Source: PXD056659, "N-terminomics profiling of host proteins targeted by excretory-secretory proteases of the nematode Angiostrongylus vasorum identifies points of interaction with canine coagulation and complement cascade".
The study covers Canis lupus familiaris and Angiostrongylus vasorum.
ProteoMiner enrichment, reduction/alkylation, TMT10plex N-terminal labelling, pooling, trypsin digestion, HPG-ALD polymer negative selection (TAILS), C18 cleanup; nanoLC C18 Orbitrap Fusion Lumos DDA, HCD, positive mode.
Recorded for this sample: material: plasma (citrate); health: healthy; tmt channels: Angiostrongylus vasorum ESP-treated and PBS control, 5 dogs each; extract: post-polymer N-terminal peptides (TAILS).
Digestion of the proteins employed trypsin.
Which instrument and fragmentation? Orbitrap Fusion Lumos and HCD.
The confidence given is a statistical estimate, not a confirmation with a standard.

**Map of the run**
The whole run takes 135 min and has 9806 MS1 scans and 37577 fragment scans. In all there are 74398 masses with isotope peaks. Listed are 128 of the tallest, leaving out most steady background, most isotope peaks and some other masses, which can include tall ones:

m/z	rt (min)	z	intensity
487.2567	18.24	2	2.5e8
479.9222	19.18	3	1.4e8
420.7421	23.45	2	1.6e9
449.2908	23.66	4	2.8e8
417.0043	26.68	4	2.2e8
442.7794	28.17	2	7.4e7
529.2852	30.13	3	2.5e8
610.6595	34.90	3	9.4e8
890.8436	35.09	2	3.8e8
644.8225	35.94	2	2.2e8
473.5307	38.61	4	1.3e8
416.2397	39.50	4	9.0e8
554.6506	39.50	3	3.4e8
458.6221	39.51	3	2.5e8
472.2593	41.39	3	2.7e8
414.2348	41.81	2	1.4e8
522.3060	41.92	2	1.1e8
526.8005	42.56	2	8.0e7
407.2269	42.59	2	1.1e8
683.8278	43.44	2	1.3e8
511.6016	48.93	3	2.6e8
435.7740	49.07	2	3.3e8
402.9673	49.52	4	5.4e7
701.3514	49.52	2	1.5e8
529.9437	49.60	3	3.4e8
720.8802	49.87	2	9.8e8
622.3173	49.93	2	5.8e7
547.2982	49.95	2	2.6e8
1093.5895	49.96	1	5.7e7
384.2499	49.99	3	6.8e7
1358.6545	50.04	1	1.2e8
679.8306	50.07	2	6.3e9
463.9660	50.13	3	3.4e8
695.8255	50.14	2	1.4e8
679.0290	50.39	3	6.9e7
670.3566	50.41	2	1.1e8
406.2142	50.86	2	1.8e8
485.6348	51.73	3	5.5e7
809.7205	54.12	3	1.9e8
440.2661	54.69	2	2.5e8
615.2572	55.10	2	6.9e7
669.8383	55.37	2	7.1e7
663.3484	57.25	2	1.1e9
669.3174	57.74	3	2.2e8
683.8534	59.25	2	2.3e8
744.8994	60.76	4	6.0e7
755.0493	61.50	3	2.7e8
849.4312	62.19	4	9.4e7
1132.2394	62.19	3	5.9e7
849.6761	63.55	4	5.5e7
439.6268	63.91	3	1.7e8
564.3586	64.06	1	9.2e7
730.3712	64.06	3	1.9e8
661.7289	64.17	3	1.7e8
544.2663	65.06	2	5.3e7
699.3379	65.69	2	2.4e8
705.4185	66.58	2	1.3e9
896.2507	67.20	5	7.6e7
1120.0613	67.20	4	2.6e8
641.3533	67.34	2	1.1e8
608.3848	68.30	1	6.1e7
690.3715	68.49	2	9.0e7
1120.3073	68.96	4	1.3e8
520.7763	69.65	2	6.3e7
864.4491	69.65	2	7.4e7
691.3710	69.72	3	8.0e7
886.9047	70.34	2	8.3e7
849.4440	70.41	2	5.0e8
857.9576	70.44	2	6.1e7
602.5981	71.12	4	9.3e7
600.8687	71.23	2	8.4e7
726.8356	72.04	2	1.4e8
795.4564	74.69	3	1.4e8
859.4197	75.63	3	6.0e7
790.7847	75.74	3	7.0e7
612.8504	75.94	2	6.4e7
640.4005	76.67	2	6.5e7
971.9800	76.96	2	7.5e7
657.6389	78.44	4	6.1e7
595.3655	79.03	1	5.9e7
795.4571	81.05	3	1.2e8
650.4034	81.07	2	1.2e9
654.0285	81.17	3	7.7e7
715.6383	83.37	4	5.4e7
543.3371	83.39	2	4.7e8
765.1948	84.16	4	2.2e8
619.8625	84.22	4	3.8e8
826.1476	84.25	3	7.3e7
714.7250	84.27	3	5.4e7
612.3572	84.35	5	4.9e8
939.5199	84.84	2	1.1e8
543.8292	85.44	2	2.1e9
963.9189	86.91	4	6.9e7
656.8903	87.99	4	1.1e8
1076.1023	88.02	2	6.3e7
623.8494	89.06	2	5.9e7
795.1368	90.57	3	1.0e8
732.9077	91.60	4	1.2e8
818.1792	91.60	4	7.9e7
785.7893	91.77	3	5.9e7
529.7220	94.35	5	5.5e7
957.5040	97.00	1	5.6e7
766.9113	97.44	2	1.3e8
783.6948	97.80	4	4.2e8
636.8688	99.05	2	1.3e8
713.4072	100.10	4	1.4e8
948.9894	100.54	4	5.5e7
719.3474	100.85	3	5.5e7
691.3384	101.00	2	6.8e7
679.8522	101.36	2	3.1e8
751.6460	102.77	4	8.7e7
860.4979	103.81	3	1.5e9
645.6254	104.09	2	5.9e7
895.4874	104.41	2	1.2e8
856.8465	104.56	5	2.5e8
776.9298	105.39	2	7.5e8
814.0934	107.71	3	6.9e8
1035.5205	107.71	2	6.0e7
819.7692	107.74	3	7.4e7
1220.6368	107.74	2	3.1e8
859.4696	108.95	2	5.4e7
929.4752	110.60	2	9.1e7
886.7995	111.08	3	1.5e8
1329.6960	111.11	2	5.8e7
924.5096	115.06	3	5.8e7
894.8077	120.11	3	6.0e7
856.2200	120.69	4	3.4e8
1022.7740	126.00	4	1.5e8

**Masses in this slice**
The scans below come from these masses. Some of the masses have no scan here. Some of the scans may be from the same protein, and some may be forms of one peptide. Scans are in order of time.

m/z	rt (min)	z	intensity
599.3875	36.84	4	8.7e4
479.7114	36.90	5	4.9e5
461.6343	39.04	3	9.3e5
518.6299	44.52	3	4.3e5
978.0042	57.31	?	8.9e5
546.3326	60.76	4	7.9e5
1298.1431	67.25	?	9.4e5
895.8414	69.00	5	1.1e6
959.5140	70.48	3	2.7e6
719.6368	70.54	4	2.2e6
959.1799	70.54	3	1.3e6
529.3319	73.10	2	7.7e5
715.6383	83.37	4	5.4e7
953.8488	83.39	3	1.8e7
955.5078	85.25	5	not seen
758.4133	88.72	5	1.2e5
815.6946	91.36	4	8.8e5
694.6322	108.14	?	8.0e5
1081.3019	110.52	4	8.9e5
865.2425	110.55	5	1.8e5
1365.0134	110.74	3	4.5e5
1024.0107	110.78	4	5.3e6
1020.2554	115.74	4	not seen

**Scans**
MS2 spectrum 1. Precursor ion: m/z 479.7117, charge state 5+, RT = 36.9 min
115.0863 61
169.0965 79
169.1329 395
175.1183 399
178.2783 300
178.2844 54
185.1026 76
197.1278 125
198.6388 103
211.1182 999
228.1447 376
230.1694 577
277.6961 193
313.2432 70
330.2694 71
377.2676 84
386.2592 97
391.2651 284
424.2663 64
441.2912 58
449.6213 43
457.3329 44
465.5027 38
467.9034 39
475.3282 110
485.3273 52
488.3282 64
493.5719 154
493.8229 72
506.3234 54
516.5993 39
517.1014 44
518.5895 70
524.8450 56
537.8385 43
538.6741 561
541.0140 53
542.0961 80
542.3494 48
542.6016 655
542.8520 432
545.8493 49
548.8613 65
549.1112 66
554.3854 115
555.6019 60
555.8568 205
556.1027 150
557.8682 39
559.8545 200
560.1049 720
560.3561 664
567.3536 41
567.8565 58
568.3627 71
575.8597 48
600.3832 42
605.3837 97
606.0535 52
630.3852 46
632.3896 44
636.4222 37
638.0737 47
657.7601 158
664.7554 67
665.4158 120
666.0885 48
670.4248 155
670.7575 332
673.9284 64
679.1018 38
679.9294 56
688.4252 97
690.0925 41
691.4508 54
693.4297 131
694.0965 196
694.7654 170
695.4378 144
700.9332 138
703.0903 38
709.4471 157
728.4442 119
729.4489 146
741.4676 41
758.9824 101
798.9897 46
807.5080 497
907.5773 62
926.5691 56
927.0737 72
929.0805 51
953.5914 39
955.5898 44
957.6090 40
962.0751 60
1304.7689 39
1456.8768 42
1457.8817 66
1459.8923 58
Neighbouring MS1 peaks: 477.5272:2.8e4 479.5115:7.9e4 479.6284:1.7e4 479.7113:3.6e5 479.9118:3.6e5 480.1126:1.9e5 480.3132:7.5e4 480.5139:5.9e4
Putative IDs:
1. ARPVK[TMT6plex]PVASQK[TMT6plex]K[TMT6plex]LER 99%
Identified fragments: y(1)+ at 175.1183, y(7)++ at 673.9284, y(7)+++ at 449.6213, y(8)++ at 709.4471, y(9)++ at 758.9824, y(9)+++ at 506.3234, y(10)++ at 807.5080, y(10)+++ at 538.6741, y(11)+++ at 657.7601, y(14)^5 at 465.5027, b(2)+ at 228.1447, b(4)+ at 424.2663, b(5)++ at 391.2651, b(8)++ at 524.8450, b(9)++ at 568.3627, b(10)++ at 632.3896, b(11)+++ at 541.0140, y(5)-NH3++ at 557.8682, y(7)-NH3++ at 665.4158, y(8)-NH3++ at 700.9332, y(10)-NH3++ at 798.9897, b(2)-NH3+ at 211.1182, internal-PVK[TMT6plex] at 554.3854, cleaved tag at 230.1694

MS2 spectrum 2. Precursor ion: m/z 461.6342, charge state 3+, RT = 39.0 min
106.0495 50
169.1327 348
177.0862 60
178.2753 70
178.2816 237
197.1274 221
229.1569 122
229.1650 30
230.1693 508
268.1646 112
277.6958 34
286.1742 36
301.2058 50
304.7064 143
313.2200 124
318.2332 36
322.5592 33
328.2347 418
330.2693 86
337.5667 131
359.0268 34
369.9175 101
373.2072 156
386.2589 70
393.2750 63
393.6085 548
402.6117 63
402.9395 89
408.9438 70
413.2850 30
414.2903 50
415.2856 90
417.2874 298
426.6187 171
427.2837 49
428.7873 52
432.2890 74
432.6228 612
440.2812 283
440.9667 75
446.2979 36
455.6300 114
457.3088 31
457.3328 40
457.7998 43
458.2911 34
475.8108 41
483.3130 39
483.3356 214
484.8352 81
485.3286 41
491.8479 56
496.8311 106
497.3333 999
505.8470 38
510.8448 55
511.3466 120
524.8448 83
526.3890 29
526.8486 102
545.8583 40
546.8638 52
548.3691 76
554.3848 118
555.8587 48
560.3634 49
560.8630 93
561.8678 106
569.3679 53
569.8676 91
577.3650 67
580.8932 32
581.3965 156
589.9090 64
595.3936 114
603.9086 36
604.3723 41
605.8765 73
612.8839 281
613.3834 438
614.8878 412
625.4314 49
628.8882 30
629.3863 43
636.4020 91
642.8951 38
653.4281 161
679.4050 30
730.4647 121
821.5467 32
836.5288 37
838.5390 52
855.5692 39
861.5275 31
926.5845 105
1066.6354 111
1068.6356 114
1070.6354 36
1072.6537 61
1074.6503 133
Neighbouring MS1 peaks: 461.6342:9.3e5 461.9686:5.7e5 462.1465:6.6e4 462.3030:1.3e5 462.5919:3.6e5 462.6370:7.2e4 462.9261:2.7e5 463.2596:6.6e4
Putative IDs:
1. [TMT6plex]-ARPVK[TMT6plex]PVAS 99%
Identified fragments: y(1)+ at 106.0495, y(2)+ at 177.0862, y(4)+ at 373.2072, y(5)+ at 730.4647, y(7)+ at 926.5845, b(1)+ at 301.2058, b(2)+ at 457.3088, b(2)++ at 229.1569, b(4)+ at 653.4281, b(5)++ at 505.8470, b(7)++ at 603.9086, b(2)-NH3+ at 440.2812, b(4)-NH3+ at 636.4020, b(5)-NH3++ at 497.3333, b(6)-NH3++ at 545.8583, b(7)-NH3++ at 595.3936, a(4)+ at 625.4314, precursor-H2O+++ at 455.6300, internal-PVA at 268.1646, internal-PVK[TMT6plex] at 554.3848, internal-PVK[TMT6plex]PVA at 821.5467, cleaved tag at 230.1693

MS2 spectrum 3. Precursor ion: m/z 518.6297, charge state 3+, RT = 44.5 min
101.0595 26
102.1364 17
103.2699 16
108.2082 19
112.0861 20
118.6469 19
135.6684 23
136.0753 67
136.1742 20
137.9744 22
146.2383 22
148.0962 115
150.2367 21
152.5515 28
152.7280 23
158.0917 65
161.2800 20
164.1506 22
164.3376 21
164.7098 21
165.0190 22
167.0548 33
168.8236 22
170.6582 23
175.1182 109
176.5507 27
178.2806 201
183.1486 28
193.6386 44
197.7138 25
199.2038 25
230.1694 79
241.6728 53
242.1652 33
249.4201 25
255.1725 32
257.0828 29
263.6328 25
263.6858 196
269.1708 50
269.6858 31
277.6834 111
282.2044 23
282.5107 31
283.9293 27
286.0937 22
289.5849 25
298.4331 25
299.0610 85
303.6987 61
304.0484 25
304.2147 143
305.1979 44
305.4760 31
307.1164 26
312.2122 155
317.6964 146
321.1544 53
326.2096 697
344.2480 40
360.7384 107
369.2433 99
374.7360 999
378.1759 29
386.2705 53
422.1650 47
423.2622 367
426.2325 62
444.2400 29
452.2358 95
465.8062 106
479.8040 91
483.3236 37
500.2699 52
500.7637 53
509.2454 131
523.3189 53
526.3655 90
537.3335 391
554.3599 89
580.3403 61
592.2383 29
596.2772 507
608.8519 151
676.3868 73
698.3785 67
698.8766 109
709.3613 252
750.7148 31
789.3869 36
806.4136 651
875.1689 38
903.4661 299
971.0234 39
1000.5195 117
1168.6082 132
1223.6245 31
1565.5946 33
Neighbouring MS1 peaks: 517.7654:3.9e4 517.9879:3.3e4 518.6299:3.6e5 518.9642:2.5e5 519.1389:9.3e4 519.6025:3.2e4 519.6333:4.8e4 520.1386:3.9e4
Putative IDs:
1. [TMT6plex]-RPAPPPISGGGYR 99%
Identified fragments: y(1)+ at 175.1182, y(5)+ at 509.2454, y(6)+ at 596.2772, y(7)+ at 709.3613, y(8)+ at 806.4136, y(9)+ at 903.4661, y(9)++ at 452.2358, y(10)+ at 1000.5195, y(10)++ at 500.7637, y(12)+ at 1168.6082, b(1)+ at 386.2705, b(1)++ at 193.6386, b(2)+ at 483.3236, b(2)++ at 242.1652, b(3)+ at 554.3599, b(3)++ at 277.6834, b(4)++ at 326.2096, b(5)++ at 374.7360, b(6)++ at 423.2622, b(7)++ at 479.8040, b(8)++ at 523.3189, b(10)++ at 580.3403, b(11)++ at 608.8519, y(1)-NH3+ at 158.0917, y(2)-NH3+ at 321.1544, y(3)-NH3+ at 378.1759, y(8)-NH3+ at 789.3869, b(3)-NH3+ at 537.3335, b(3)-NH3++ at 269.1708, b(4)-NH3++ at 317.6964, a(3)+ at 526.3655, immonium R-NH3 at 112.0861, immonium Y at 136.0753, cleaved tag at 230.1694

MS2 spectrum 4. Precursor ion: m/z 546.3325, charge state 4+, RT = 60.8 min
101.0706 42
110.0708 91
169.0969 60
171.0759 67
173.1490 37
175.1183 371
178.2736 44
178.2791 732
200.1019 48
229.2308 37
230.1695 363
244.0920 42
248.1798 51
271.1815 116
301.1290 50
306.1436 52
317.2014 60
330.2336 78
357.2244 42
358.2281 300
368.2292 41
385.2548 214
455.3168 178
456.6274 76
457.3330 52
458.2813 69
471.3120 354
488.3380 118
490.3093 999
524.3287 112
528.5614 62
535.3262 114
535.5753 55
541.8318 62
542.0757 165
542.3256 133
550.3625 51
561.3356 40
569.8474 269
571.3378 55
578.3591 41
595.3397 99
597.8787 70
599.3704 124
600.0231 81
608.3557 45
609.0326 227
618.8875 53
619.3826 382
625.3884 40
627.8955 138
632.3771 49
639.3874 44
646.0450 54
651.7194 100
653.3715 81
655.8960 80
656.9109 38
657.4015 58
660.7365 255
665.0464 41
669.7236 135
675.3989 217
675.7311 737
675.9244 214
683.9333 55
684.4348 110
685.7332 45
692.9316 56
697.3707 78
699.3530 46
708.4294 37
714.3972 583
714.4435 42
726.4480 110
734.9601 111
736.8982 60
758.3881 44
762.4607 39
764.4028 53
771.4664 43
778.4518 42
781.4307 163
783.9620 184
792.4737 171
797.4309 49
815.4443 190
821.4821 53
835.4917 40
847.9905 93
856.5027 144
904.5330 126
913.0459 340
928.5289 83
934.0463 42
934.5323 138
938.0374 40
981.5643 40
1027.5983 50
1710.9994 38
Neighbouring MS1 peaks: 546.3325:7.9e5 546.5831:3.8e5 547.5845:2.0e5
Putative IDs:
1. [TMT6plex]-QLQDTLVK[TMT6plex]QERPIR 99%
Identified fragments: y(1)+ at 175.1183, y(3)+ at 385.2548, y(4)++ at 271.1815, y(7)++ at 578.3591, y(8)++ at 627.8955, y(9)++ at 684.4348, y(9)+++ at 456.6274, y(10)++ at 734.9601, y(10)+++ at 490.3093, y(11)++ at 792.4737, y(12)++ at 856.5027, y(12)+++ at 571.3378, y(13)++ at 913.0459, y(13)+++ at 609.0326, b(1)+ at 358.2281, b(2)+ at 471.3120, b(3)+ at 599.3704, b(4)+ at 714.3972, b(5)+ at 815.4443, b(6)+ at 928.5289, b(7)+ at 1027.5983, b(8)++ at 692.9316, b(10)++ at 821.4821, b(11)+++ at 600.0231, b(12)+++ at 632.3771, y(3)-NH3+ at 368.2292, y(4)-NH3+ at 524.3287, y(5)-NH3+ at 653.3715, y(6)-NH3+ at 781.4307, y(7)-NH3++ at 569.8474, y(8)-H2O++ at 618.8875, y(8)-NH3++ at 619.3826, y(9)-NH3++ at 675.9244, y(10)-NH3++ at 726.4480, y(11)-NH3++ at 783.9620, y(12)-NH3++ at 847.9905, y(13)-NH3++ at 904.5330, b(4)-NH3+ at 697.3707, b(5)-H2O+ at 797.4309, a(1)+ at 330.2336, precursor-H2O++++ at 541.8318, precursor-NH3++++ at 542.0757, internal-QD at 244.0920, internal-VK[TMT6plex] at 457.3330, internal-K[TMT6plex]QER at 771.4664, immonium Q at 101.0706, cleaved tag at 230.1695, precursor-NH3++++ isotope at 542.3256

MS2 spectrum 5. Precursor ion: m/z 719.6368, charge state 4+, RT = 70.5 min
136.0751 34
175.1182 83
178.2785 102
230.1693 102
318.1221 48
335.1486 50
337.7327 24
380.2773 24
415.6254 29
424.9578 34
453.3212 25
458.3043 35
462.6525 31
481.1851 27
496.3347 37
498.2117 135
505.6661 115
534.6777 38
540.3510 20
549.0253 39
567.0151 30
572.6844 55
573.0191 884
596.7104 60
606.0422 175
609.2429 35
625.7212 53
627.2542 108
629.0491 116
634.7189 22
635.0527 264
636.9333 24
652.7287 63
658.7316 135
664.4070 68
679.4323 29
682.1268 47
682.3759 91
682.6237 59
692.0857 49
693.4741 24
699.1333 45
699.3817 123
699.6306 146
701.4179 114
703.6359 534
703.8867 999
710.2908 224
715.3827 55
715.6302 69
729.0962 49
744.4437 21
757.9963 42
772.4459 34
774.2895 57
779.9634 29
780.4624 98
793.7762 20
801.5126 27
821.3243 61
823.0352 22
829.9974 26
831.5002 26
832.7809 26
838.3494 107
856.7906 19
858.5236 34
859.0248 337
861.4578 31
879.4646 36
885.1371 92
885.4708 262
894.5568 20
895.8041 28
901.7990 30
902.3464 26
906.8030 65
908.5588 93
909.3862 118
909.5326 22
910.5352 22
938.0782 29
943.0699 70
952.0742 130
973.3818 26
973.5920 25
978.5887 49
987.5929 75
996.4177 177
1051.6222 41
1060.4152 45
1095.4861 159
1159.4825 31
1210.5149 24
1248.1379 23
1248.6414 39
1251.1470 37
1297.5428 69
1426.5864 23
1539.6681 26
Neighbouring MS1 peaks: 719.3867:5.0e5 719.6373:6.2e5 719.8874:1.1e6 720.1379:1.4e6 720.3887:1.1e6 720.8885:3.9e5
Putative IDs:
1. [TMT6plex]-SK[TMT6plex]IQK[TMT6plex]LESDVSAQM[Oxidation]EYC[Carbamidomethyl]R 99%
Identified fragments: y(1)+ at 175.1182, y(2)+ at 335.1486, y(3)+ at 498.2117, y(4)+ at 627.2542, y(5)+ at 774.2895, y(6)+ at 902.3464, y(7)+ at 973.3818, y(8)+ at 1060.4152, y(9)+ at 1159.4825, b(2)++ at 337.7327, b(4)++ at 458.3043, b(5)++ at 636.9333, b(5)+++ at 424.9578, b(6)++ at 693.4741, b(6)+++ at 462.6525, b(7)++ at 757.9963, b(7)+++ at 505.6661, b(8)++ at 801.5126, b(8)+++ at 534.6777, b(9)++ at 859.0248, b(9)+++ at 573.0191, b(10)++ at 908.5588, b(10)+++ at 606.0422, b(11)++ at 952.0742, b(11)+++ at 635.0527, b(12)++ at 987.5929, b(12)+++ at 658.7316, b(13)++ at 1051.6222, b(13)+++ at 701.4179, y(2)-NH3+ at 318.1221, y(3)-NH3+ at 481.1851, y(4)-H2O+ at 609.2429, y(5)-CH4SO+ at 710.2908, y(6)-CH4SO+ at 838.3494, y(7)-CH4SO+ at 909.3862, y(8)-CH4SO+ at 996.4177, y(9)-CH4SO+ at 1095.4861, y(10)-CH4SO+ at 1210.5149, y(11)-CH4SO+ at 1297.5428, y(12)-CH4SO+ at 1426.5864, y(13)-CH4SO+ at 1539.6681, b(11)-H2O++ at 943.0699, b(12)-H2O++ at 978.5887, precursor-CH4SO++++ at 703.6359, precursor-NH3++++ at 715.3827, immonium Y at 136.0751, cleaved tag at 230.1693, precursor-CH4SO++++ isotope at 703.8867, precursor-NH3++++ isotope at 715.6302

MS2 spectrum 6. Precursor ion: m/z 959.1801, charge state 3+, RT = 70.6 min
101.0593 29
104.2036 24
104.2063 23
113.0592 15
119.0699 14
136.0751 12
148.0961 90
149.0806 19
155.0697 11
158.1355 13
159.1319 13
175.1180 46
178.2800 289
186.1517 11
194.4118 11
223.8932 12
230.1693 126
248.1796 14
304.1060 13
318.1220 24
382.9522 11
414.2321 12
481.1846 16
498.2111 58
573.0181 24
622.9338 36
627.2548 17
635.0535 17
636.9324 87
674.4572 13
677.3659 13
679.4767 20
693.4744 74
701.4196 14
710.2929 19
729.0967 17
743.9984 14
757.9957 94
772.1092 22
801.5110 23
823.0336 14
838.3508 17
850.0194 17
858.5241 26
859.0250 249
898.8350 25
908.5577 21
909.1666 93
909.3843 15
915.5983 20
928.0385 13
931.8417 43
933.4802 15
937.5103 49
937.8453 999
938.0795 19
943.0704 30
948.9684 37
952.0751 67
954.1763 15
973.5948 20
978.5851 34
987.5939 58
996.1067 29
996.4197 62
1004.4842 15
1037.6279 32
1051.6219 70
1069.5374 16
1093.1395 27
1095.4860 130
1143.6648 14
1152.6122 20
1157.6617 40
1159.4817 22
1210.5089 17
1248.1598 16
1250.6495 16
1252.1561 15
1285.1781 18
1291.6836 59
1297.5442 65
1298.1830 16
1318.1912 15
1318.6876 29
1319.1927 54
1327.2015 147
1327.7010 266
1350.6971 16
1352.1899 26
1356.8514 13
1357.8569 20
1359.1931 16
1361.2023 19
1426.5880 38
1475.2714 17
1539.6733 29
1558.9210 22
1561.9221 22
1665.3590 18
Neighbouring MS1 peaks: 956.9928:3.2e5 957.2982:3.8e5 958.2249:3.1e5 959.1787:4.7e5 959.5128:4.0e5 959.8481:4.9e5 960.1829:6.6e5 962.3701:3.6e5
The same neutral mass as scan 5, at another charge and at about the same time. The peaks in common include that scan's b(10)++, b(11)++, b(12)++, b(13)++, y(1)+, y(3)+, y(4)+ and y(9)+.
Putative IDs:
1. [TMT6plex]-SK[TMT6plex]IQK[TMT6plex]LESDVSAQM[Oxidation]EYC[Carbamidomethyl]R 99%
Identified fragments: y(1)+ at 175.1180, y(3)+ at 498.2111, y(4)+ at 627.2548, y(9)+ at 1159.4817, b(2)+ at 674.4572, b(4)+ at 915.5983, b(5)++ at 636.9324, b(6)++ at 693.4744, b(7)++ at 757.9957, b(8)++ at 801.5110, b(9)++ at 859.0250, b(10)++ at 908.5577, b(11)++ at 952.0751, b(12)++ at 987.5939, b(13)++ at 1051.6219, y(2)-NH3+ at 318.1220, y(3)-NH3+ at 481.1846, y(5)-CH4SO+ at 710.2929, y(6)-CH4SO+ at 838.3508, y(7)-CH4SO+ at 909.3843, y(8)-CH4SO+ at 996.4197, y(9)-CH4SO+ at 1095.4860, y(10)-CH4SO+ at 1210.5089, y(11)-CH4SO+ at 1297.5442, y(12)-CH4SO+ at 1426.5880, y(13)-CH4SO+ at 1539.6733, b(9)-H2O++ at 850.0194, b(11)-H2O++ at 943.0704, b(12)-H2O++ at 978.5851, precursor-CH4SO+++ at 937.8453, immonium Y at 136.0751, cleaved tag at 230.1693

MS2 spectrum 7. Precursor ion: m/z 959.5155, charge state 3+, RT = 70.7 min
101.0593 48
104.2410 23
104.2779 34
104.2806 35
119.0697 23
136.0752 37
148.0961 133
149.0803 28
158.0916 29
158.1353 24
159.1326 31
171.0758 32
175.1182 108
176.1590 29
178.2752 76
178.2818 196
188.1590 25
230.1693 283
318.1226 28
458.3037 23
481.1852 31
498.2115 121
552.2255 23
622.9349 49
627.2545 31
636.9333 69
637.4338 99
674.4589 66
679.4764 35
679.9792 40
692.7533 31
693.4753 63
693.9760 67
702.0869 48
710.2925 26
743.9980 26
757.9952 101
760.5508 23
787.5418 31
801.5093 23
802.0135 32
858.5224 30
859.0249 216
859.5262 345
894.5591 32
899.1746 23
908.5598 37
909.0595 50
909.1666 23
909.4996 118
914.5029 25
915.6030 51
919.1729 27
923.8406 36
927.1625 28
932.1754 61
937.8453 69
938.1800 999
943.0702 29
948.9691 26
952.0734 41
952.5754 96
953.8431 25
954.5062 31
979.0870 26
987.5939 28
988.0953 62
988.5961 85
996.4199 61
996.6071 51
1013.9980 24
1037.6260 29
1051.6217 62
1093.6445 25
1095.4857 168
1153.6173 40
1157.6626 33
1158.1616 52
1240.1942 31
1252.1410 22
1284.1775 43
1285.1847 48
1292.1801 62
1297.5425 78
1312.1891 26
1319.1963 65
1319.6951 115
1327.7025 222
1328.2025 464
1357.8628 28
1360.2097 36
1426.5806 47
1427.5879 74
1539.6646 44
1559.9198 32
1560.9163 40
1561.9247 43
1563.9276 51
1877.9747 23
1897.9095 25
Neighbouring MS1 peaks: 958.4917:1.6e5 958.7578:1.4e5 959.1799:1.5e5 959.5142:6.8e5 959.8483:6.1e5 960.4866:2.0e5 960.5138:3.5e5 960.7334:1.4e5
Putative IDs:
1. [TMT6plex]-SK[TMT6plex]IQK[TMT6plex]LESDVSAQM[Oxidation]EYC[Carbamidomethyl]R at M+1 99%
Identified fragments: y(1)+ at 175.1182, y(3)+ at 498.2115, y(4)+ at 627.2545, b(2)+ at 674.4589, b(3)+ at 787.5418, b(4)+ at 915.6030, b(4)++ at 458.3037, b(5)++ at 636.9333, b(6)++ at 693.4753, b(7)++ at 757.9952, b(8)++ at 801.5093, b(9)++ at 859.0249, b(10)++ at 908.5598, b(11)++ at 952.0734, b(12)++ at 987.5939, b(13)++ at 1051.6217, y(1)-NH3+ at 158.0916, y(2)-NH3+ at 318.1226, y(3)-NH3+ at 481.1852, y(5)-CH4SO+ at 710.2925, y(8)-CH4SO+ at 996.4199, y(9)-CH4SO+ at 1095.4857, y(11)-CH4SO+ at 1297.5425, y(12)-CH4SO+ at 1426.5806, y(13)-CH4SO+ at 1539.6646, b(11)-H2O++ at 943.0702, b(12)-NH3++ at 979.0870, precursor-CH4SO+++ at 937.8453, immonium Y at 136.0752, cleaved tag at 230.1693, b(5)++ isotope at 637.4338, b(6)++ isotope at 693.9760, b(8)++ isotope at 802.0135, b(9)++ isotope at 859.5262, b(10)++ isotope at 909.0595, precursor-CH4SO+++ isotope at 938.1800, b(11)++ isotope at 952.5754, b(12)++ isotope at 988.0953, b(12)++ 2nd isotope at 988.5961, y(12)-CH4SO+ isotope at 1427.5879

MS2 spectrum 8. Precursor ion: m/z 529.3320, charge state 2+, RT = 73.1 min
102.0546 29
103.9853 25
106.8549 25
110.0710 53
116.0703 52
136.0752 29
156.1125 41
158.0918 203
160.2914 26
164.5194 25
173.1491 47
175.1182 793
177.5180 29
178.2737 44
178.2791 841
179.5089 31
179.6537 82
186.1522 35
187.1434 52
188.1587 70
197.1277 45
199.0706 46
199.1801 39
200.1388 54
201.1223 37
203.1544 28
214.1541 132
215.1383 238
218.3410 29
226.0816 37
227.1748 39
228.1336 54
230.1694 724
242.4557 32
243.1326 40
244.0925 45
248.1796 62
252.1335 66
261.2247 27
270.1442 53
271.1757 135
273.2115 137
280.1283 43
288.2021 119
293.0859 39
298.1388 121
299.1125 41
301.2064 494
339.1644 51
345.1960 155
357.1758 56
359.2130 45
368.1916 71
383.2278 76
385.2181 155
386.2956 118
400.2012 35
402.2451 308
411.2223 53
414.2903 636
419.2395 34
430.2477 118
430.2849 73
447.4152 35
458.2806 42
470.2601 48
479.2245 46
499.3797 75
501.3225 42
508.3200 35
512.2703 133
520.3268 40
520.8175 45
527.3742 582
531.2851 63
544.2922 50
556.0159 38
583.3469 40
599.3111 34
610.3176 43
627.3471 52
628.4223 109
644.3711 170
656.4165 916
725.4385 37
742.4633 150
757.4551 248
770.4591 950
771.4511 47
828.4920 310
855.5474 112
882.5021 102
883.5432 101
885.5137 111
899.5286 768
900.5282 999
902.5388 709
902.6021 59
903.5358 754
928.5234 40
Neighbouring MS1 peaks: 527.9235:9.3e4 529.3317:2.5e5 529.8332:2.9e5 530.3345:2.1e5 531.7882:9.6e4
Putative IDs:
1. [TMT6plex]-AILENLR 99%
Identified fragments: y(1)+ at 175.1182, y(2)+ at 288.2021, y(3)+ at 402.2451, y(4)+ at 531.2851, y(5)+ at 644.3711, y(6)+ at 757.4551, b(1)+ at 301.2064, b(2)+ at 414.2903, b(3)+ at 527.3742, b(4)+ at 656.4165, b(5)+ at 770.4591, b(6)+ at 883.5432, y(1)-NH3+ at 158.0918, y(2)-NH3+ at 271.1757, y(3)-NH3+ at 385.2181, y(5)-NH3+ at 627.3471, a(1)+ at 273.2115, a(2)+ at 386.2956, a(3)+ at 499.3797, a(4)+ at 628.4223, a(5)+ at 742.4633, a(6)+ at 855.5474, precursor-H2O++ at 520.3268, precursor-NH3++ at 520.8175, internal-IL-CO at 199.1801, internal-NL-CO at 200.1388, internal-LE-CO at 215.1383, internal-EN-H2O at 226.0816, internal-IL at 227.1748, internal-NL at 228.1336, internal-LE at 243.1326, internal-EN at 244.0925, internal-LEN-H2O at 339.1644, internal-LEN at 357.1758, internal-ILEN at 470.2601, immonium E at 102.0546, cleaved tag at 230.1694

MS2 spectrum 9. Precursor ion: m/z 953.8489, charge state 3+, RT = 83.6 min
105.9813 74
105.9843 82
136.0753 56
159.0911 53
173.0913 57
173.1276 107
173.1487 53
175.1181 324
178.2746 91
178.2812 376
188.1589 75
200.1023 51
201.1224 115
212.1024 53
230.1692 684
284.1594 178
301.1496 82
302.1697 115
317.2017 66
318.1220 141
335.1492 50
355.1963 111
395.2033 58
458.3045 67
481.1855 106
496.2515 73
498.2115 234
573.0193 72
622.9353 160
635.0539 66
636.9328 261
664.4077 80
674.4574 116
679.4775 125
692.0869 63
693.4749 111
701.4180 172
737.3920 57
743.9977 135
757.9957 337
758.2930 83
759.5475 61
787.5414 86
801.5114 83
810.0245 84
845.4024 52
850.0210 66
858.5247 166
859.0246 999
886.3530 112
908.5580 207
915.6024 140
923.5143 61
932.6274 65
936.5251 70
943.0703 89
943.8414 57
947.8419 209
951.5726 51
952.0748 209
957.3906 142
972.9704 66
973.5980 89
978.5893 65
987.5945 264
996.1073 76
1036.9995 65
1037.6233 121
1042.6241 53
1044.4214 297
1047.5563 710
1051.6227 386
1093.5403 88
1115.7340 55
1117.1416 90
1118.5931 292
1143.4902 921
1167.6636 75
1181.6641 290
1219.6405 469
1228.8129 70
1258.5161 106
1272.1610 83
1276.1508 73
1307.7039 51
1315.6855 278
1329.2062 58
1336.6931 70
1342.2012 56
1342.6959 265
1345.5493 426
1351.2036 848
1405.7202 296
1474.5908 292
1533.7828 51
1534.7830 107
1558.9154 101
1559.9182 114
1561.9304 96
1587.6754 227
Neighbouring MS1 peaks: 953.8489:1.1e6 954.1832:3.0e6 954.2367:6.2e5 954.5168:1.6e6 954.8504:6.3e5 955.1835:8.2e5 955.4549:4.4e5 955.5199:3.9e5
Against scan 5, the neutral mass is about 15.99 Da lighter. Shared peaks include scan 5's b(9)++, b(10)++, b(11)++, b(12)++, b(13)++, y(1)+, y(2)+ and y(3)+. Moved by the same mass: that scan's y(5)+ to 758.2930, y(6)+ to 886.3530, y(7)+ to 957.3906, y(8)+ to 1044.4214, y(9)+ to 1143.4902.
Putative IDs:
1. [TMT6plex]-SK[TMT6plex]IQK[TMT6plex]LESDVSAQMEYC[Carbamidomethyl]R 99%
Identified fragments: y(1)+ at 175.1181, y(2)+ at 335.1492, y(3)+ at 498.2115, y(5)+ at 758.2930, y(6)+ at 886.3530, y(7)+ at 957.3906, y(8)+ at 1044.4214, y(9)+ at 1143.4902, y(10)+ at 1258.5161, y(11)+ at 1345.5493, y(12)+ at 1474.5908, y(13)+ at 1587.6754, y(14)++ at 972.9704, y(15)++ at 1036.9995, y(16)++ at 1093.5403, y(17)++ at 1272.1610, b(1)+ at 317.2017, b(2)+ at 674.4574, b(3)+ at 787.5414, b(4)+ at 915.6024, b(4)++ at 458.3045, b(5)++ at 636.9328, b(6)++ at 693.4749, b(7)++ at 757.9957, b(8)++ at 801.5114, b(9)++ at 859.0246, b(10)++ at 908.5580, b(11)++ at 952.0748, b(12)++ at 987.5945, b(13)++ at 1051.6227, b(14)++ at 1117.1416, b(15)++ at 1181.6641, y(2)-NH3+ at 318.1220, y(3)-NH3+ at 481.1855, b(9)-H2O++ at 850.0210, b(11)-H2O++ at 943.0703, b(12)-H2O++ at 978.5893, b(13)-H2O++ at 1042.6241, a(3)+ at 759.5475, precursor-H2O+++ at 947.8419, internal-AQ at 200.1023, immonium Y at 136.0753, cleaved tag at 230.1692

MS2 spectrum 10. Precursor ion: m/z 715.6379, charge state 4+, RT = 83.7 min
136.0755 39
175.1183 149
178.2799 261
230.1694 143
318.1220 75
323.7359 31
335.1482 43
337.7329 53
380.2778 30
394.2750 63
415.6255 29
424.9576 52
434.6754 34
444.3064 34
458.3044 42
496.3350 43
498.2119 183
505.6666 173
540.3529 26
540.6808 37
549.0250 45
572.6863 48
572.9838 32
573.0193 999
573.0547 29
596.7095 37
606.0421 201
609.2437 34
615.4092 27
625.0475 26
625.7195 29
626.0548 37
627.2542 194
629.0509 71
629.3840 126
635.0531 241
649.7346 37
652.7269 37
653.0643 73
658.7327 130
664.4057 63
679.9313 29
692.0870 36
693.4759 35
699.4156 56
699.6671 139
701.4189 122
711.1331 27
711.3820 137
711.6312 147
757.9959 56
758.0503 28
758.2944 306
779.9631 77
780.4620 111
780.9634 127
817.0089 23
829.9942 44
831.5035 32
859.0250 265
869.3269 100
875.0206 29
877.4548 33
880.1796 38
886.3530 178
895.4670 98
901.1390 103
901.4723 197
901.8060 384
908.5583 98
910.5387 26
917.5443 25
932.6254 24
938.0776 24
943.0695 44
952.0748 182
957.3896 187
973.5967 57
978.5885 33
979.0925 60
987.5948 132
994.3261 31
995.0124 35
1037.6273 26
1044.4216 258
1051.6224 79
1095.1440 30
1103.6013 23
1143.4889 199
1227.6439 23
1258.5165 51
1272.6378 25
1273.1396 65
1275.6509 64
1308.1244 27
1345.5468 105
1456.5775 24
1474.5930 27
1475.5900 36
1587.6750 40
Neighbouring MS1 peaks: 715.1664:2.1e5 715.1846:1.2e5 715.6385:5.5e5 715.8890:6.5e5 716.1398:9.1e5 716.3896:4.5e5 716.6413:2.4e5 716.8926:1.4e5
Same neutral mass as scan 9, in a different charge state and at about the same time. Recurring here: scan 9's y(6)+, y(7)+, y(8)+, y(9)+, y(10)+, y(11)+, y(12)+ and y(13)+.
Putative IDs:
1. [TMT6plex]-SK[TMT6plex]IQK[TMT6plex]LESDVSAQMEYC[Carbamidomethyl]R 99%
Identified fragments: y(1)+ at 175.1183, y(2)+ at 335.1482, y(3)+ at 498.2119, y(4)+ at 627.2542, y(5)+ at 758.2944, y(6)+ at 886.3530, y(7)+ at 957.3896, y(8)+ at 1044.4216, y(9)+ at 1143.4889, y(10)+ at 1258.5165, y(11)+ at 1345.5468, y(12)+ at 1474.5930, y(13)+ at 1587.6750, b(2)++ at 337.7329, b(3)++ at 394.2750, b(4)++ at 458.3044, b(5)+++ at 424.9576, b(6)++ at 693.4759, b(7)++ at 757.9959, b(7)+++ at 505.6666, b(9)++ at 859.0250, b(9)+++ at 573.0193, b(10)++ at 908.5583, b(10)+++ at 606.0421, b(11)++ at 952.0748, b(11)+++ at 635.0531, b(12)++ at 987.5948, b(12)+++ at 658.7327, b(13)++ at 1051.6224, b(13)+++ at 701.4189, y(2)-NH3+ at 318.1220, y(4)-H2O+ at 609.2437, y(6)-NH3+ at 869.3269, y(6)-H2O++ at 434.6754, y(12)-H2O+ at 1456.5775, b(11)-H2O++ at 943.0695, b(12)-H2O++ at 978.5885, precursor-H2O++++ at 711.1331, precursor-NH3++++ at 711.3820, immonium Y at 136.0755, cleaved tag at 230.1694, precursor-NH3++++ isotope at 711.6312, b(12)-H2O++ isotope at 979.0925, y(12)+ isotope at 1475.5900

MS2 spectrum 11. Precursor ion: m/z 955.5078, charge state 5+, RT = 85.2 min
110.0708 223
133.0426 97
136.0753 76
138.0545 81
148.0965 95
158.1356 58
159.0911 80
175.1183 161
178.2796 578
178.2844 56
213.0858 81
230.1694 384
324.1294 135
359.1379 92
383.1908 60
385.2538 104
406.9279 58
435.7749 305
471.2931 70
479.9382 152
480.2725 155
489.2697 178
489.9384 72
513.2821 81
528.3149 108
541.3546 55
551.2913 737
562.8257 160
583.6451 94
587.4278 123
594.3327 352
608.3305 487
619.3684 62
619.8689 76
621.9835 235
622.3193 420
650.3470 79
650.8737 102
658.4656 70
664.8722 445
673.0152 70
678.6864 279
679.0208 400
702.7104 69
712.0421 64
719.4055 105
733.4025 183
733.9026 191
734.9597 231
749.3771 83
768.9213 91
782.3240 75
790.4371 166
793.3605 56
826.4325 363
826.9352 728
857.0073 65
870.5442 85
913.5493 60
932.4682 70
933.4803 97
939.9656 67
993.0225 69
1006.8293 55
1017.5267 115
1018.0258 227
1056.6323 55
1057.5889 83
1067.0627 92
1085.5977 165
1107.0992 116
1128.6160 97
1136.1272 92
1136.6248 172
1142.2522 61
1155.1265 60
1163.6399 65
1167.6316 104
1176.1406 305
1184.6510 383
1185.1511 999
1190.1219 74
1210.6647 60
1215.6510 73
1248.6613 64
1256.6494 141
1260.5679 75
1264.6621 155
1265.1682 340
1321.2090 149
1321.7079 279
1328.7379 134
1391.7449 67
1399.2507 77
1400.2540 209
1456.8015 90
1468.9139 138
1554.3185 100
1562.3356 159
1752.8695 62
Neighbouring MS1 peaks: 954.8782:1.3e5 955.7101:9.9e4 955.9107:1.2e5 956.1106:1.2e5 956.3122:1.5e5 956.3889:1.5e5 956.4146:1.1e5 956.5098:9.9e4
Against scan 4, the neutral mass is about 2591.20 Da heavier. Shared peaks include scan 4's y(1)+, y(3)+ and y(10)++.
Putative IDs:
1. [TMT6plex]-K[TMT6plex]APDAGGC[Carbamidomethyl]LHADPDLGVLC[Carbamidomethyl]PTGC[Carbamidomethyl]QLQDTLVK[TMT6plex]QERPIR 99%
Identified fragments: y(1)+ at 175.1183, y(3)+ at 385.2538, y(4)+ at 541.3546, y(10)+ at 1468.9139, y(10)++ at 734.9597, y(16)++ at 1085.5977, y(17)++ at 1136.1272, y(18)++ at 1184.6510, y(19)++ at 1264.6621, y(20)++ at 1321.2090, y(22)++ at 1399.2507, b(1)+ at 587.4278, b(2)+ at 658.4656, b(4)+ at 870.5442, b(4)++ at 435.7749, b(5)++ at 471.2931, b(7)++ at 528.3149, b(8)+ at 1215.6510, b(8)++ at 608.3305, b(9)+ at 1328.7379, b(9)++ at 664.8722, b(10)++ at 733.4025, b(10)+++ at 489.2697, b(11)++ at 768.9213, b(12)++ at 826.4325, b(12)+++ at 551.2913, b(13)+++ at 583.6451, b(14)++ at 932.4682, b(14)+++ at 621.9835, b(16)++ at 1017.5267, b(16)+++ at 678.6864, b(17)++ at 1067.0627, y(18)-NH3++ at 1176.1406, internal-PD at 213.0858, internal-HAD at 324.1294, internal-C[Carbamidomethyl]PT at 359.1379, internal-PDLG at 383.1908, immonium H at 110.0708, immonium C(cam) at 133.0426, cleaved tag at 230.1694, b(14)+++ isotope at 622.3193, b(16)+++ isotope at 679.0208, b(10)++ isotope at 733.9026, b(16)++ isotope at 1018.0258, y(17)++ isotope at 1136.6248, y(18)++ isotope at 1185.1511, y(19)++ isotope at 1265.1682, y(20)++ isotope at 1321.7079

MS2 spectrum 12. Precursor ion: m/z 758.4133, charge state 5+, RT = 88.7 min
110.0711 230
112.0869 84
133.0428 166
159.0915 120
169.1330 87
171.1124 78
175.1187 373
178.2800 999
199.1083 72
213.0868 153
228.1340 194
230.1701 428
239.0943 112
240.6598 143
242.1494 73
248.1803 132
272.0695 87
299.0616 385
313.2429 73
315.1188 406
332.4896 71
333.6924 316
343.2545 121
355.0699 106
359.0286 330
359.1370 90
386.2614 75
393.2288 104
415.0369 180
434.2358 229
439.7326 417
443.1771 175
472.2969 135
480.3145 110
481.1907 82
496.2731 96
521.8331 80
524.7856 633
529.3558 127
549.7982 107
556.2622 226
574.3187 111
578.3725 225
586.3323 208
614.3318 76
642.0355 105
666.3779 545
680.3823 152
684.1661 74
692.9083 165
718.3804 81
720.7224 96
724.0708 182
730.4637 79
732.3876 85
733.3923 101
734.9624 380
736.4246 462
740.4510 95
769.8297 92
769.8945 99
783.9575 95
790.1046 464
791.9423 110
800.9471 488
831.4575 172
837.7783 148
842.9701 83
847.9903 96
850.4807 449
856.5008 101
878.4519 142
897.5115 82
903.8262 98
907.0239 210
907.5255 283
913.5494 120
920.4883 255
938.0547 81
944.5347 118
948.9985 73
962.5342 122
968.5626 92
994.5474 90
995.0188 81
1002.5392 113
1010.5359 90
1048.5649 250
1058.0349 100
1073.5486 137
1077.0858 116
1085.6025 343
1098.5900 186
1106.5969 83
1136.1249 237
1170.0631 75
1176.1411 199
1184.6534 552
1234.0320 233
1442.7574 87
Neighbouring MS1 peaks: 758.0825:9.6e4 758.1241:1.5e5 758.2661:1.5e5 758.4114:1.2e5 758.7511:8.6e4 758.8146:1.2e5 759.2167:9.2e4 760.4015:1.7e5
Compared with scan 11, this peptide measures about 985.47 Da lighter. Recurring here: that scan's y(1)+, y(10)++, y(16)++, y(17)++ and y(18)++. Moved by the same mass, divided by the ion's charge: scan 11's b(10)++ to 240.6598 (b(2)++ here), b(12)++ to 333.6924 (b(4)++ here), b(14)++ to 439.7326 (b(6)++ here), b(16)++ to 524.7856 (b(8)++ here), b(17)++ to 574.3187 (b(9)++ here).
Putative IDs:
1. [TMT6plex]-LHADPDLGVLC[Carbamidomethyl]PTGC[Carbamidomethyl]QLQDTLVK[TMT6plex]QERPIR 99%
Identified fragments: y(1)+ at 175.1187, y(10)++ at 734.9624, y(12)++ at 856.5008, y(16)++ at 1085.6025, y(16)+++ at 724.0708, y(17)++ at 1136.1249, y(18)++ at 1184.6534, y(18)+++ at 790.1046, b(1)+ at 343.2545, b(2)+ at 480.3145, b(2)++ at 240.6598, b(4)+ at 666.3779, b(4)++ at 333.6924, b(6)+ at 878.4519, b(6)++ at 439.7326, b(7)++ at 496.2731, b(8)+ at 1048.5649, b(8)++ at 524.7856, b(9)++ at 574.3187, y(11)-NH3++ at 783.9575, y(12)-NH3++ at 847.9903, y(14)-NH3++ at 968.5626, y(16)-NH3++ at 1077.0858, y(18)-NH3++ at 1176.1411, internal-C[Carbamidomethyl]PT at 359.1370, immonium H at 110.0711, immonium R-NH3 at 112.0869, immonium C(cam) at 133.0428, cleaved tag at 230.1701

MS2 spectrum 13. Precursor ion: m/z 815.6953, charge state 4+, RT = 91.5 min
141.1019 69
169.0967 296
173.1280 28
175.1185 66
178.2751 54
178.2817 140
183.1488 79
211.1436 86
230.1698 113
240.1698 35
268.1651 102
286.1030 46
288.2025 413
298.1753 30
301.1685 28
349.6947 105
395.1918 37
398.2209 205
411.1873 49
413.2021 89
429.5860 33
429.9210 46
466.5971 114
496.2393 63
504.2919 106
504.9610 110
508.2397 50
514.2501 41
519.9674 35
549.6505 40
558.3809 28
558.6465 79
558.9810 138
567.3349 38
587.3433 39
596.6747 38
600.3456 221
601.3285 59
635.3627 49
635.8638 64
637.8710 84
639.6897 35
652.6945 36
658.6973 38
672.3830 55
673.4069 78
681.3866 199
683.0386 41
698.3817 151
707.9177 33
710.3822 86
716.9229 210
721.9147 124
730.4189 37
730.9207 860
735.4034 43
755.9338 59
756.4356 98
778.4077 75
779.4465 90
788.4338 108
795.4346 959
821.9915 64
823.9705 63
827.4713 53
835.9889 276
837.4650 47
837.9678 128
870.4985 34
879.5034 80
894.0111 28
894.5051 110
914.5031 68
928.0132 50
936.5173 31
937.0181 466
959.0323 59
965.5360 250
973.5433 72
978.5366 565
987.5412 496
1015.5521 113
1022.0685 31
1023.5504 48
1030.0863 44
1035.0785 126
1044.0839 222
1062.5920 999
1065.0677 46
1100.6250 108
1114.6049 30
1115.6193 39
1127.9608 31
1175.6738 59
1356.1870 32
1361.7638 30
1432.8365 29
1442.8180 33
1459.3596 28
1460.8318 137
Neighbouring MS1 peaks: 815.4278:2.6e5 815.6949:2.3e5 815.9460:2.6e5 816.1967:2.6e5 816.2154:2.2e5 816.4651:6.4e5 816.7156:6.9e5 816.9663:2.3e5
Putative IDs:
1. [TMT6plex]-SSELEK[TMT6plex]HQLYIEETVTSNIPTNLR 90%
Identified fragments: y(1)+ at 175.1185, y(2)+ at 288.2025, y(5)+ at 600.3456, y(7)+ at 827.4713, y(8)+ at 914.5031, y(9)+ at 1015.5521, b(7)++ at 635.3627, b(8)+++ at 466.5971, b(9)++ at 755.9338, b(9)+++ at 504.2919, b(10)++ at 837.4650, b(10)+++ at 558.6465, b(11)++ at 894.0111, b(14)-NH3++ at 1065.0677, cleaved tag at 230.1698, b(10)+++ isotope at 558.9810, b(7)++ isotope at 635.8638, b(9)++ isotope at 756.4356

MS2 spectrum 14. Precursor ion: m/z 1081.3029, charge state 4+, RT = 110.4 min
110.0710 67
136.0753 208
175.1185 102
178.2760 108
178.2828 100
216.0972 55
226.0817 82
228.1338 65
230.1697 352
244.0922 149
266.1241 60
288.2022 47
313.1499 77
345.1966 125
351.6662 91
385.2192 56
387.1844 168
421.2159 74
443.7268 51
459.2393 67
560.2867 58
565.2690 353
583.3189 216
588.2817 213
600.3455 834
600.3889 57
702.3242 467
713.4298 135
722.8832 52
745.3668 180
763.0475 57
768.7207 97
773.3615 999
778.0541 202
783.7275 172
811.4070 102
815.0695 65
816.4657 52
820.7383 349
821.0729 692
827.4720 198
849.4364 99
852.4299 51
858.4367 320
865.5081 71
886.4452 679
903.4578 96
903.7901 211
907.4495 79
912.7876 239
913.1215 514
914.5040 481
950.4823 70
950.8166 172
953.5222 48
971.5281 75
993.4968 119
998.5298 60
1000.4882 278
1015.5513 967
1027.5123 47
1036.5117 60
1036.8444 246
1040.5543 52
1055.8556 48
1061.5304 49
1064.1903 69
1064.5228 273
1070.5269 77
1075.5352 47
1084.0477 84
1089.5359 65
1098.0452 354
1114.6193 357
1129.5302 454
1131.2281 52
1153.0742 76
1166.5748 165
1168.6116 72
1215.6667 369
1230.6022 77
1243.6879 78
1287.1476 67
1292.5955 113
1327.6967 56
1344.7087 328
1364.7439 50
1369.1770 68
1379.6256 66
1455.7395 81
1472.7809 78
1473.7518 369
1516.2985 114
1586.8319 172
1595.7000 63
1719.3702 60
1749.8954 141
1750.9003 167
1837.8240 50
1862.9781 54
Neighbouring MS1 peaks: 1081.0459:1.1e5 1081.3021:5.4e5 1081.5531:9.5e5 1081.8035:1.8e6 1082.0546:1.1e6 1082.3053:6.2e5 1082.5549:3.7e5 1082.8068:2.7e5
Against scan 13, this peptide measures about 1062.43 Da heavier. The peaks in common include scan 13's y(1)+, y(2)+, y(5)+, y(7)+, y(8)+ and y(9)+. Shifted by that mass, divided by the ion's charge: that scan's b(7)++ to 1166.5748 (b(16)++ here), b(8)+++ to 820.7383 (b(17)+++ here), b(9)++ to 1287.1476 (b(18)++ here), b(9)+++ to 858.4367 (b(18)+++ here), b(10)+++ to 912.7876 (b(19)+++ here).
Putative IDs:
1. [TMT6plex]-DNENAINEYSSELEK[TMT6plex]HQLYIEETVTSNIPTNLR 99%
Identified fragments: y(1)+ at 175.1185, y(2)+ at 288.2022, y(5)+ at 600.3455, y(6)+ at 713.4298, y(7)+ at 827.4720, y(8)+ at 914.5040, y(9)+ at 1015.5513, y(10)+ at 1114.6193, y(11)+ at 1215.6667, y(12)+ at 1344.7087, y(13)+ at 1473.7518, y(14)+ at 1586.8319, y(15)+ at 1749.8954, y(16)+ at 1862.9781, b(1)+ at 345.1966, b(2)+ at 459.2393, b(3)+ at 588.2817, b(4)+ at 702.3242, b(5)+ at 773.3615, b(6)+ at 886.4452, b(7)+ at 1000.4882, b(8)+ at 1129.5302, b(9)+ at 1292.5955, b(10)+ at 1379.6256, b(12)+ at 1595.7000, b(14)+ at 1837.8240, b(15)++ at 1098.0452, b(16)++ at 1166.5748, b(16)+++ at 778.0541, b(17)++ at 1230.6022, b(17)+++ at 820.7383, b(18)++ at 1287.1476, b(18)+++ at 858.4367, b(19)+++ at 912.7876, b(20)+++ at 950.4823, b(21)+++ at 993.4968, b(22)+++ at 1036.5117, y(3)-NH3+ at 385.2192, y(5)-NH3+ at 583.3189, y(9)-NH3+ at 998.5298, y(13)-H2O+ at 1455.7395, b(15)-NH3++ at 1089.5359, a(3)+ at 560.2867, a(5)+ at 745.3668, internal-TN at 216.0972, internal-NE-H2O at 226.0817, internal-IN at 228.1338, internal-NE at 244.0922, internal-HQ at 266.1241, internal-PTN at 313.1499, internal-LEK[TMT6plex] at 600.3889, immonium H at 110.0710, immonium Y at 136.0753, cleaved tag at 230.1697, b(17)+++ isotope at 821.0729, b(19)+++ isotope at 913.1215, b(20)+++ isotope at 950.8166, y(15)+ isotope at 1750.9003

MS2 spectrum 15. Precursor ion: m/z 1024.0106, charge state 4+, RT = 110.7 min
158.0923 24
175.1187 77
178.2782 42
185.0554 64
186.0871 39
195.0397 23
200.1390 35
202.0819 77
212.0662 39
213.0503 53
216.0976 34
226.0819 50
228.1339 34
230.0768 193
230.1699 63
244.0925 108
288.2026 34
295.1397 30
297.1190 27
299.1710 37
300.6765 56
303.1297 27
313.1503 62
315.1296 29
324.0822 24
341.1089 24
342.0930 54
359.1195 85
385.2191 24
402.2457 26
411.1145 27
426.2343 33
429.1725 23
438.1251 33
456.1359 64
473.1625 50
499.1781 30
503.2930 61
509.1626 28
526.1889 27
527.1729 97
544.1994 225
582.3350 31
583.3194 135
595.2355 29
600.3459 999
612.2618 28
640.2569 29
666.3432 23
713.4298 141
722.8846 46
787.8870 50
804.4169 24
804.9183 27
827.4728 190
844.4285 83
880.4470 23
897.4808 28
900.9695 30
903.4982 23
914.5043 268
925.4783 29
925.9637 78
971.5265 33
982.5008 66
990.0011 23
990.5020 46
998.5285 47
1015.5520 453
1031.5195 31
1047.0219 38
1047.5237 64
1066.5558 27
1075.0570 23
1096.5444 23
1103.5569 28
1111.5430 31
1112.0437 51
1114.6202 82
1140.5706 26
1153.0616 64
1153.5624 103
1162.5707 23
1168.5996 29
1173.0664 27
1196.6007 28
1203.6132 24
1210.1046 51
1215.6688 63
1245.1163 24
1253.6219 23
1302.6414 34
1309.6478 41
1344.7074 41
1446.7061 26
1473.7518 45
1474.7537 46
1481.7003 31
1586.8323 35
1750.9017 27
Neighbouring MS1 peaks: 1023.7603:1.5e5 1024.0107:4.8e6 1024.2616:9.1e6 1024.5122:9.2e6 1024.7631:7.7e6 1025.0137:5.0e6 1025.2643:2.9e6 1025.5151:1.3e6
Compared with scan 14, this peptide measures about 229.17 Da lighter. The peaks in common include that scan's y(7)+, y(8)+, y(9)+, y(10)+, y(11)+, y(12)+, y(13)+ and y(14)+. Shifted by that mass: scan 14's b(2)+ to 230.0768, b(3)+ to 359.1195, b(4)+ to 473.1625, b(5)+ to 544.1994.
Putative IDs:
1. DNENAINEYSSELEK[TMT6plex]HQLYIEETVTSNIPTNLR 99%
Identified fragments: y(1)+ at 175.1187, y(2)+ at 288.2026, y(3)+ at 402.2457, y(4)+ at 503.2930, y(5)+ at 600.3459, y(5)++ at 300.6765, y(6)+ at 713.4298, y(7)+ at 827.4728, y(8)+ at 914.5043, y(9)+ at 1015.5520, y(10)+ at 1114.6202, y(11)+ at 1215.6688, y(12)+ at 1344.7074, y(13)+ at 1473.7518, y(14)+ at 1586.8323, b(2)+ at 230.0768, b(3)+ at 359.1195, b(4)+ at 473.1625, b(5)+ at 544.1994, y(1)-NH3+ at 158.0923, y(3)-NH3+ at 385.2191, y(5)-H2O+ at 582.3350, y(5)-NH3+ at 583.3194, y(8)-NH3+ at 897.4808, y(9)-NH3+ at 998.5285, b(2)-H2O+ at 212.0662, b(2)-NH3+ at 213.0503, b(3)-H2O+ at 341.1089, b(3)-NH3+ at 342.0930, b(4)-NH3+ at 456.1359, b(5)-H2O+ at 526.1889, b(5)-NH3+ at 527.1729, b(6)-NH3+ at 640.2569, b(23)-NH3++ at 1481.7003, a(2)+ at 202.0819, internal-NA at 186.0871, internal-IN-CO at 200.1390, internal-TN at 216.0976, internal-NE-H2O at 226.0819, internal-IN at 228.1339, internal-NE at 244.0925, internal-PTN-H2O at 295.1397, internal-ENA-H2O at 297.1190, internal-NAI at 299.1710, internal-TSN at 303.1297, internal-PTN at 313.1503, internal-ENA at 315.1296, internal-NIPT at 426.2343, internal-NENA at 429.1725, cleaved tag at 230.1699, y(13)+ isotope at 1474.7537

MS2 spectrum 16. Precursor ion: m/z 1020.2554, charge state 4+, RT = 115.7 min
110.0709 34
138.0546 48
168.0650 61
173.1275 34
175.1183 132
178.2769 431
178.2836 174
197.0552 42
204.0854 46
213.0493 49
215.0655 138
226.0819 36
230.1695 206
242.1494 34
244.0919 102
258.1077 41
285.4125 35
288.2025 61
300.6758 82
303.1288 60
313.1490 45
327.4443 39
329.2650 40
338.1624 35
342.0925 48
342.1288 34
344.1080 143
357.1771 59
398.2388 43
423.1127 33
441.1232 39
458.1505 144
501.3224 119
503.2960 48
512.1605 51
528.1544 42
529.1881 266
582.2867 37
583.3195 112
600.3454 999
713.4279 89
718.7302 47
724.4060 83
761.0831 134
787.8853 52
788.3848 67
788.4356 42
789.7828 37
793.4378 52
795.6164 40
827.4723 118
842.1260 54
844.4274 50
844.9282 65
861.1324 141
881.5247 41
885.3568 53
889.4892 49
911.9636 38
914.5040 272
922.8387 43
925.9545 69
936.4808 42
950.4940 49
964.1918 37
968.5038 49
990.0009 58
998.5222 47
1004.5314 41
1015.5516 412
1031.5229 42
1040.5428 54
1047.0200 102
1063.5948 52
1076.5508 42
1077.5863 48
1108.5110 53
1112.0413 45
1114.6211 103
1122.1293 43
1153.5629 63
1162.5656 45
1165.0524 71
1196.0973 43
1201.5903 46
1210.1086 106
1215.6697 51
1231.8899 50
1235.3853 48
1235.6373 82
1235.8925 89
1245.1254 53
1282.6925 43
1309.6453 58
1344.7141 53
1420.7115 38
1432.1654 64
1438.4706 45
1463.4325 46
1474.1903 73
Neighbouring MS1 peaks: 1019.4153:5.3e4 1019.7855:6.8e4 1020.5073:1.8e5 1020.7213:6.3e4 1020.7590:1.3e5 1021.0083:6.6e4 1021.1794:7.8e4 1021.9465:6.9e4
Putative IDs:
1. [TMT6plex]-NENAINEYSSELEK[Succinyl]HQLYIEETVTSNIPTNLR 40%
Identified fragments: y(1)+ at 175.1183, y(2)+ at 288.2025, y(4)+ at 503.2960, y(5)+ at 600.3454, y(5)++ at 300.6758, y(6)+ at 713.4279, y(7)+ at 827.4723, y(8)+ at 914.5040, y(9)+ at 1015.5516, y(10)+ at 1114.6211, y(11)+ at 1215.6697, y(12)+ at 1344.7141, b(16)++ at 1108.5110, b(17)++ at 1165.0524, b(21)++ at 1432.1654, y(5)-NH3+ at 583.3195, y(9)-NH3+ at 998.5222, b(22)-NH3++ at 1474.1903, internal-TSN at 303.1288, internal-PTN at 313.1490, internal-INE at 357.1771, immonium H at 110.0709, cleaved tag at 230.1695

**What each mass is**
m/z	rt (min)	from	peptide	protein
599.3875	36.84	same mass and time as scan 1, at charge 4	ARPVK[TMT6plex]PVASQK[TMT6plex]K[TMT6plex]LER	FGB
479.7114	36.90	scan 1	ARPVK[TMT6plex]PVASQK[TMT6plex]K[TMT6plex]LER	FGB
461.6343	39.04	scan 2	[TMT6plex]-ARPVK[TMT6plex]PVAS	FGB
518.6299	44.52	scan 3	[TMT6plex]-RPAPPPISGGGYR	FGB
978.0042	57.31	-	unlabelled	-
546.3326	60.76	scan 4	[TMT6plex]-QLQDTLVK[TMT6plex]QERPIR	FGB
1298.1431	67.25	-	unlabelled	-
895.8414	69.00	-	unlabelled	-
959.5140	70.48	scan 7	[TMT6plex]-SK[TMT6plex]IQK[TMT6plex]LESDVSAQM[Oxidation]EYC[Carbamidomethyl]R at M+1	FGB
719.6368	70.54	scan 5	[TMT6plex]-SK[TMT6plex]IQK[TMT6plex]LESDVSAQM[Oxidation]EYC[Carbamidomethyl]R	FGB
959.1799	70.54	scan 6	[TMT6plex]-SK[TMT6plex]IQK[TMT6plex]LESDVSAQM[Oxidation]EYC[Carbamidomethyl]R	FGB
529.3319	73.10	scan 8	[TMT6plex]-AILENLR	FGB
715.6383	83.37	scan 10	[TMT6plex]-SK[TMT6plex]IQK[TMT6plex]LESDVSAQMEYC[Carbamidomethyl]R	FGB
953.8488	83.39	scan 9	[TMT6plex]-SK[TMT6plex]IQK[TMT6plex]LESDVSAQMEYC[Carbamidomethyl]R	FGB
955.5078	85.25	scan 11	[TMT6plex]-K[TMT6plex]APDAGGC[Carbamidomethyl]LHADPDLGVLC[Carbamidomethyl]PTGC[Carbamidomethyl]QLQDTLVK[TMT6plex]QERPIR	FGB
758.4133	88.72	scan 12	[TMT6plex]-LHADPDLGVLC[Carbamidomethyl]PTGC[Carbamidomethyl]QLQDTLVK[TMT6plex]QERPIR	FGB
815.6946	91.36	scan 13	[TMT6plex]-SSELEK[TMT6plex]HQLYIEETVTSNIPTNLR	FGB
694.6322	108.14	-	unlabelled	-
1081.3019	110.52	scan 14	[TMT6plex]-DNENAINEYSSELEK[TMT6plex]HQLYIEETVTSNIPTNLR	FGB
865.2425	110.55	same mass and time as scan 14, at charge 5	[TMT6plex]-DNENAINEYSSELEK[TMT6plex]HQLYIEETVTSNIPTNLR	FGB
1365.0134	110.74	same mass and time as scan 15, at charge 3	DNENAINEYSSELEK[TMT6plex]HQLYIEETVTSNIPTNLR	FGB
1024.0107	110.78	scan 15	DNENAINEYSSELEK[TMT6plex]HQLYIEETVTSNIPTNLR	FGB
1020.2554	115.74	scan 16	[TMT6plex]-NENAINEYSSELEK[Succinyl]HQLYIEETVTSNIPTNLR (only a guess)	FGB, if the peptide is right

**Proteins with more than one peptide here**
- Scans 1, 2, 3, 4, 5, 6, 7, 8, 9, 10, 11, 12, 13, 14 and 15: 10 peptides of Fibrinogen beta chain (FGB, A0A8C0SGZ1, Canis lupus). These scans cover residues 64-128, 168-200 and 204-228 of its 495 residues. Scan 16 may belong here too.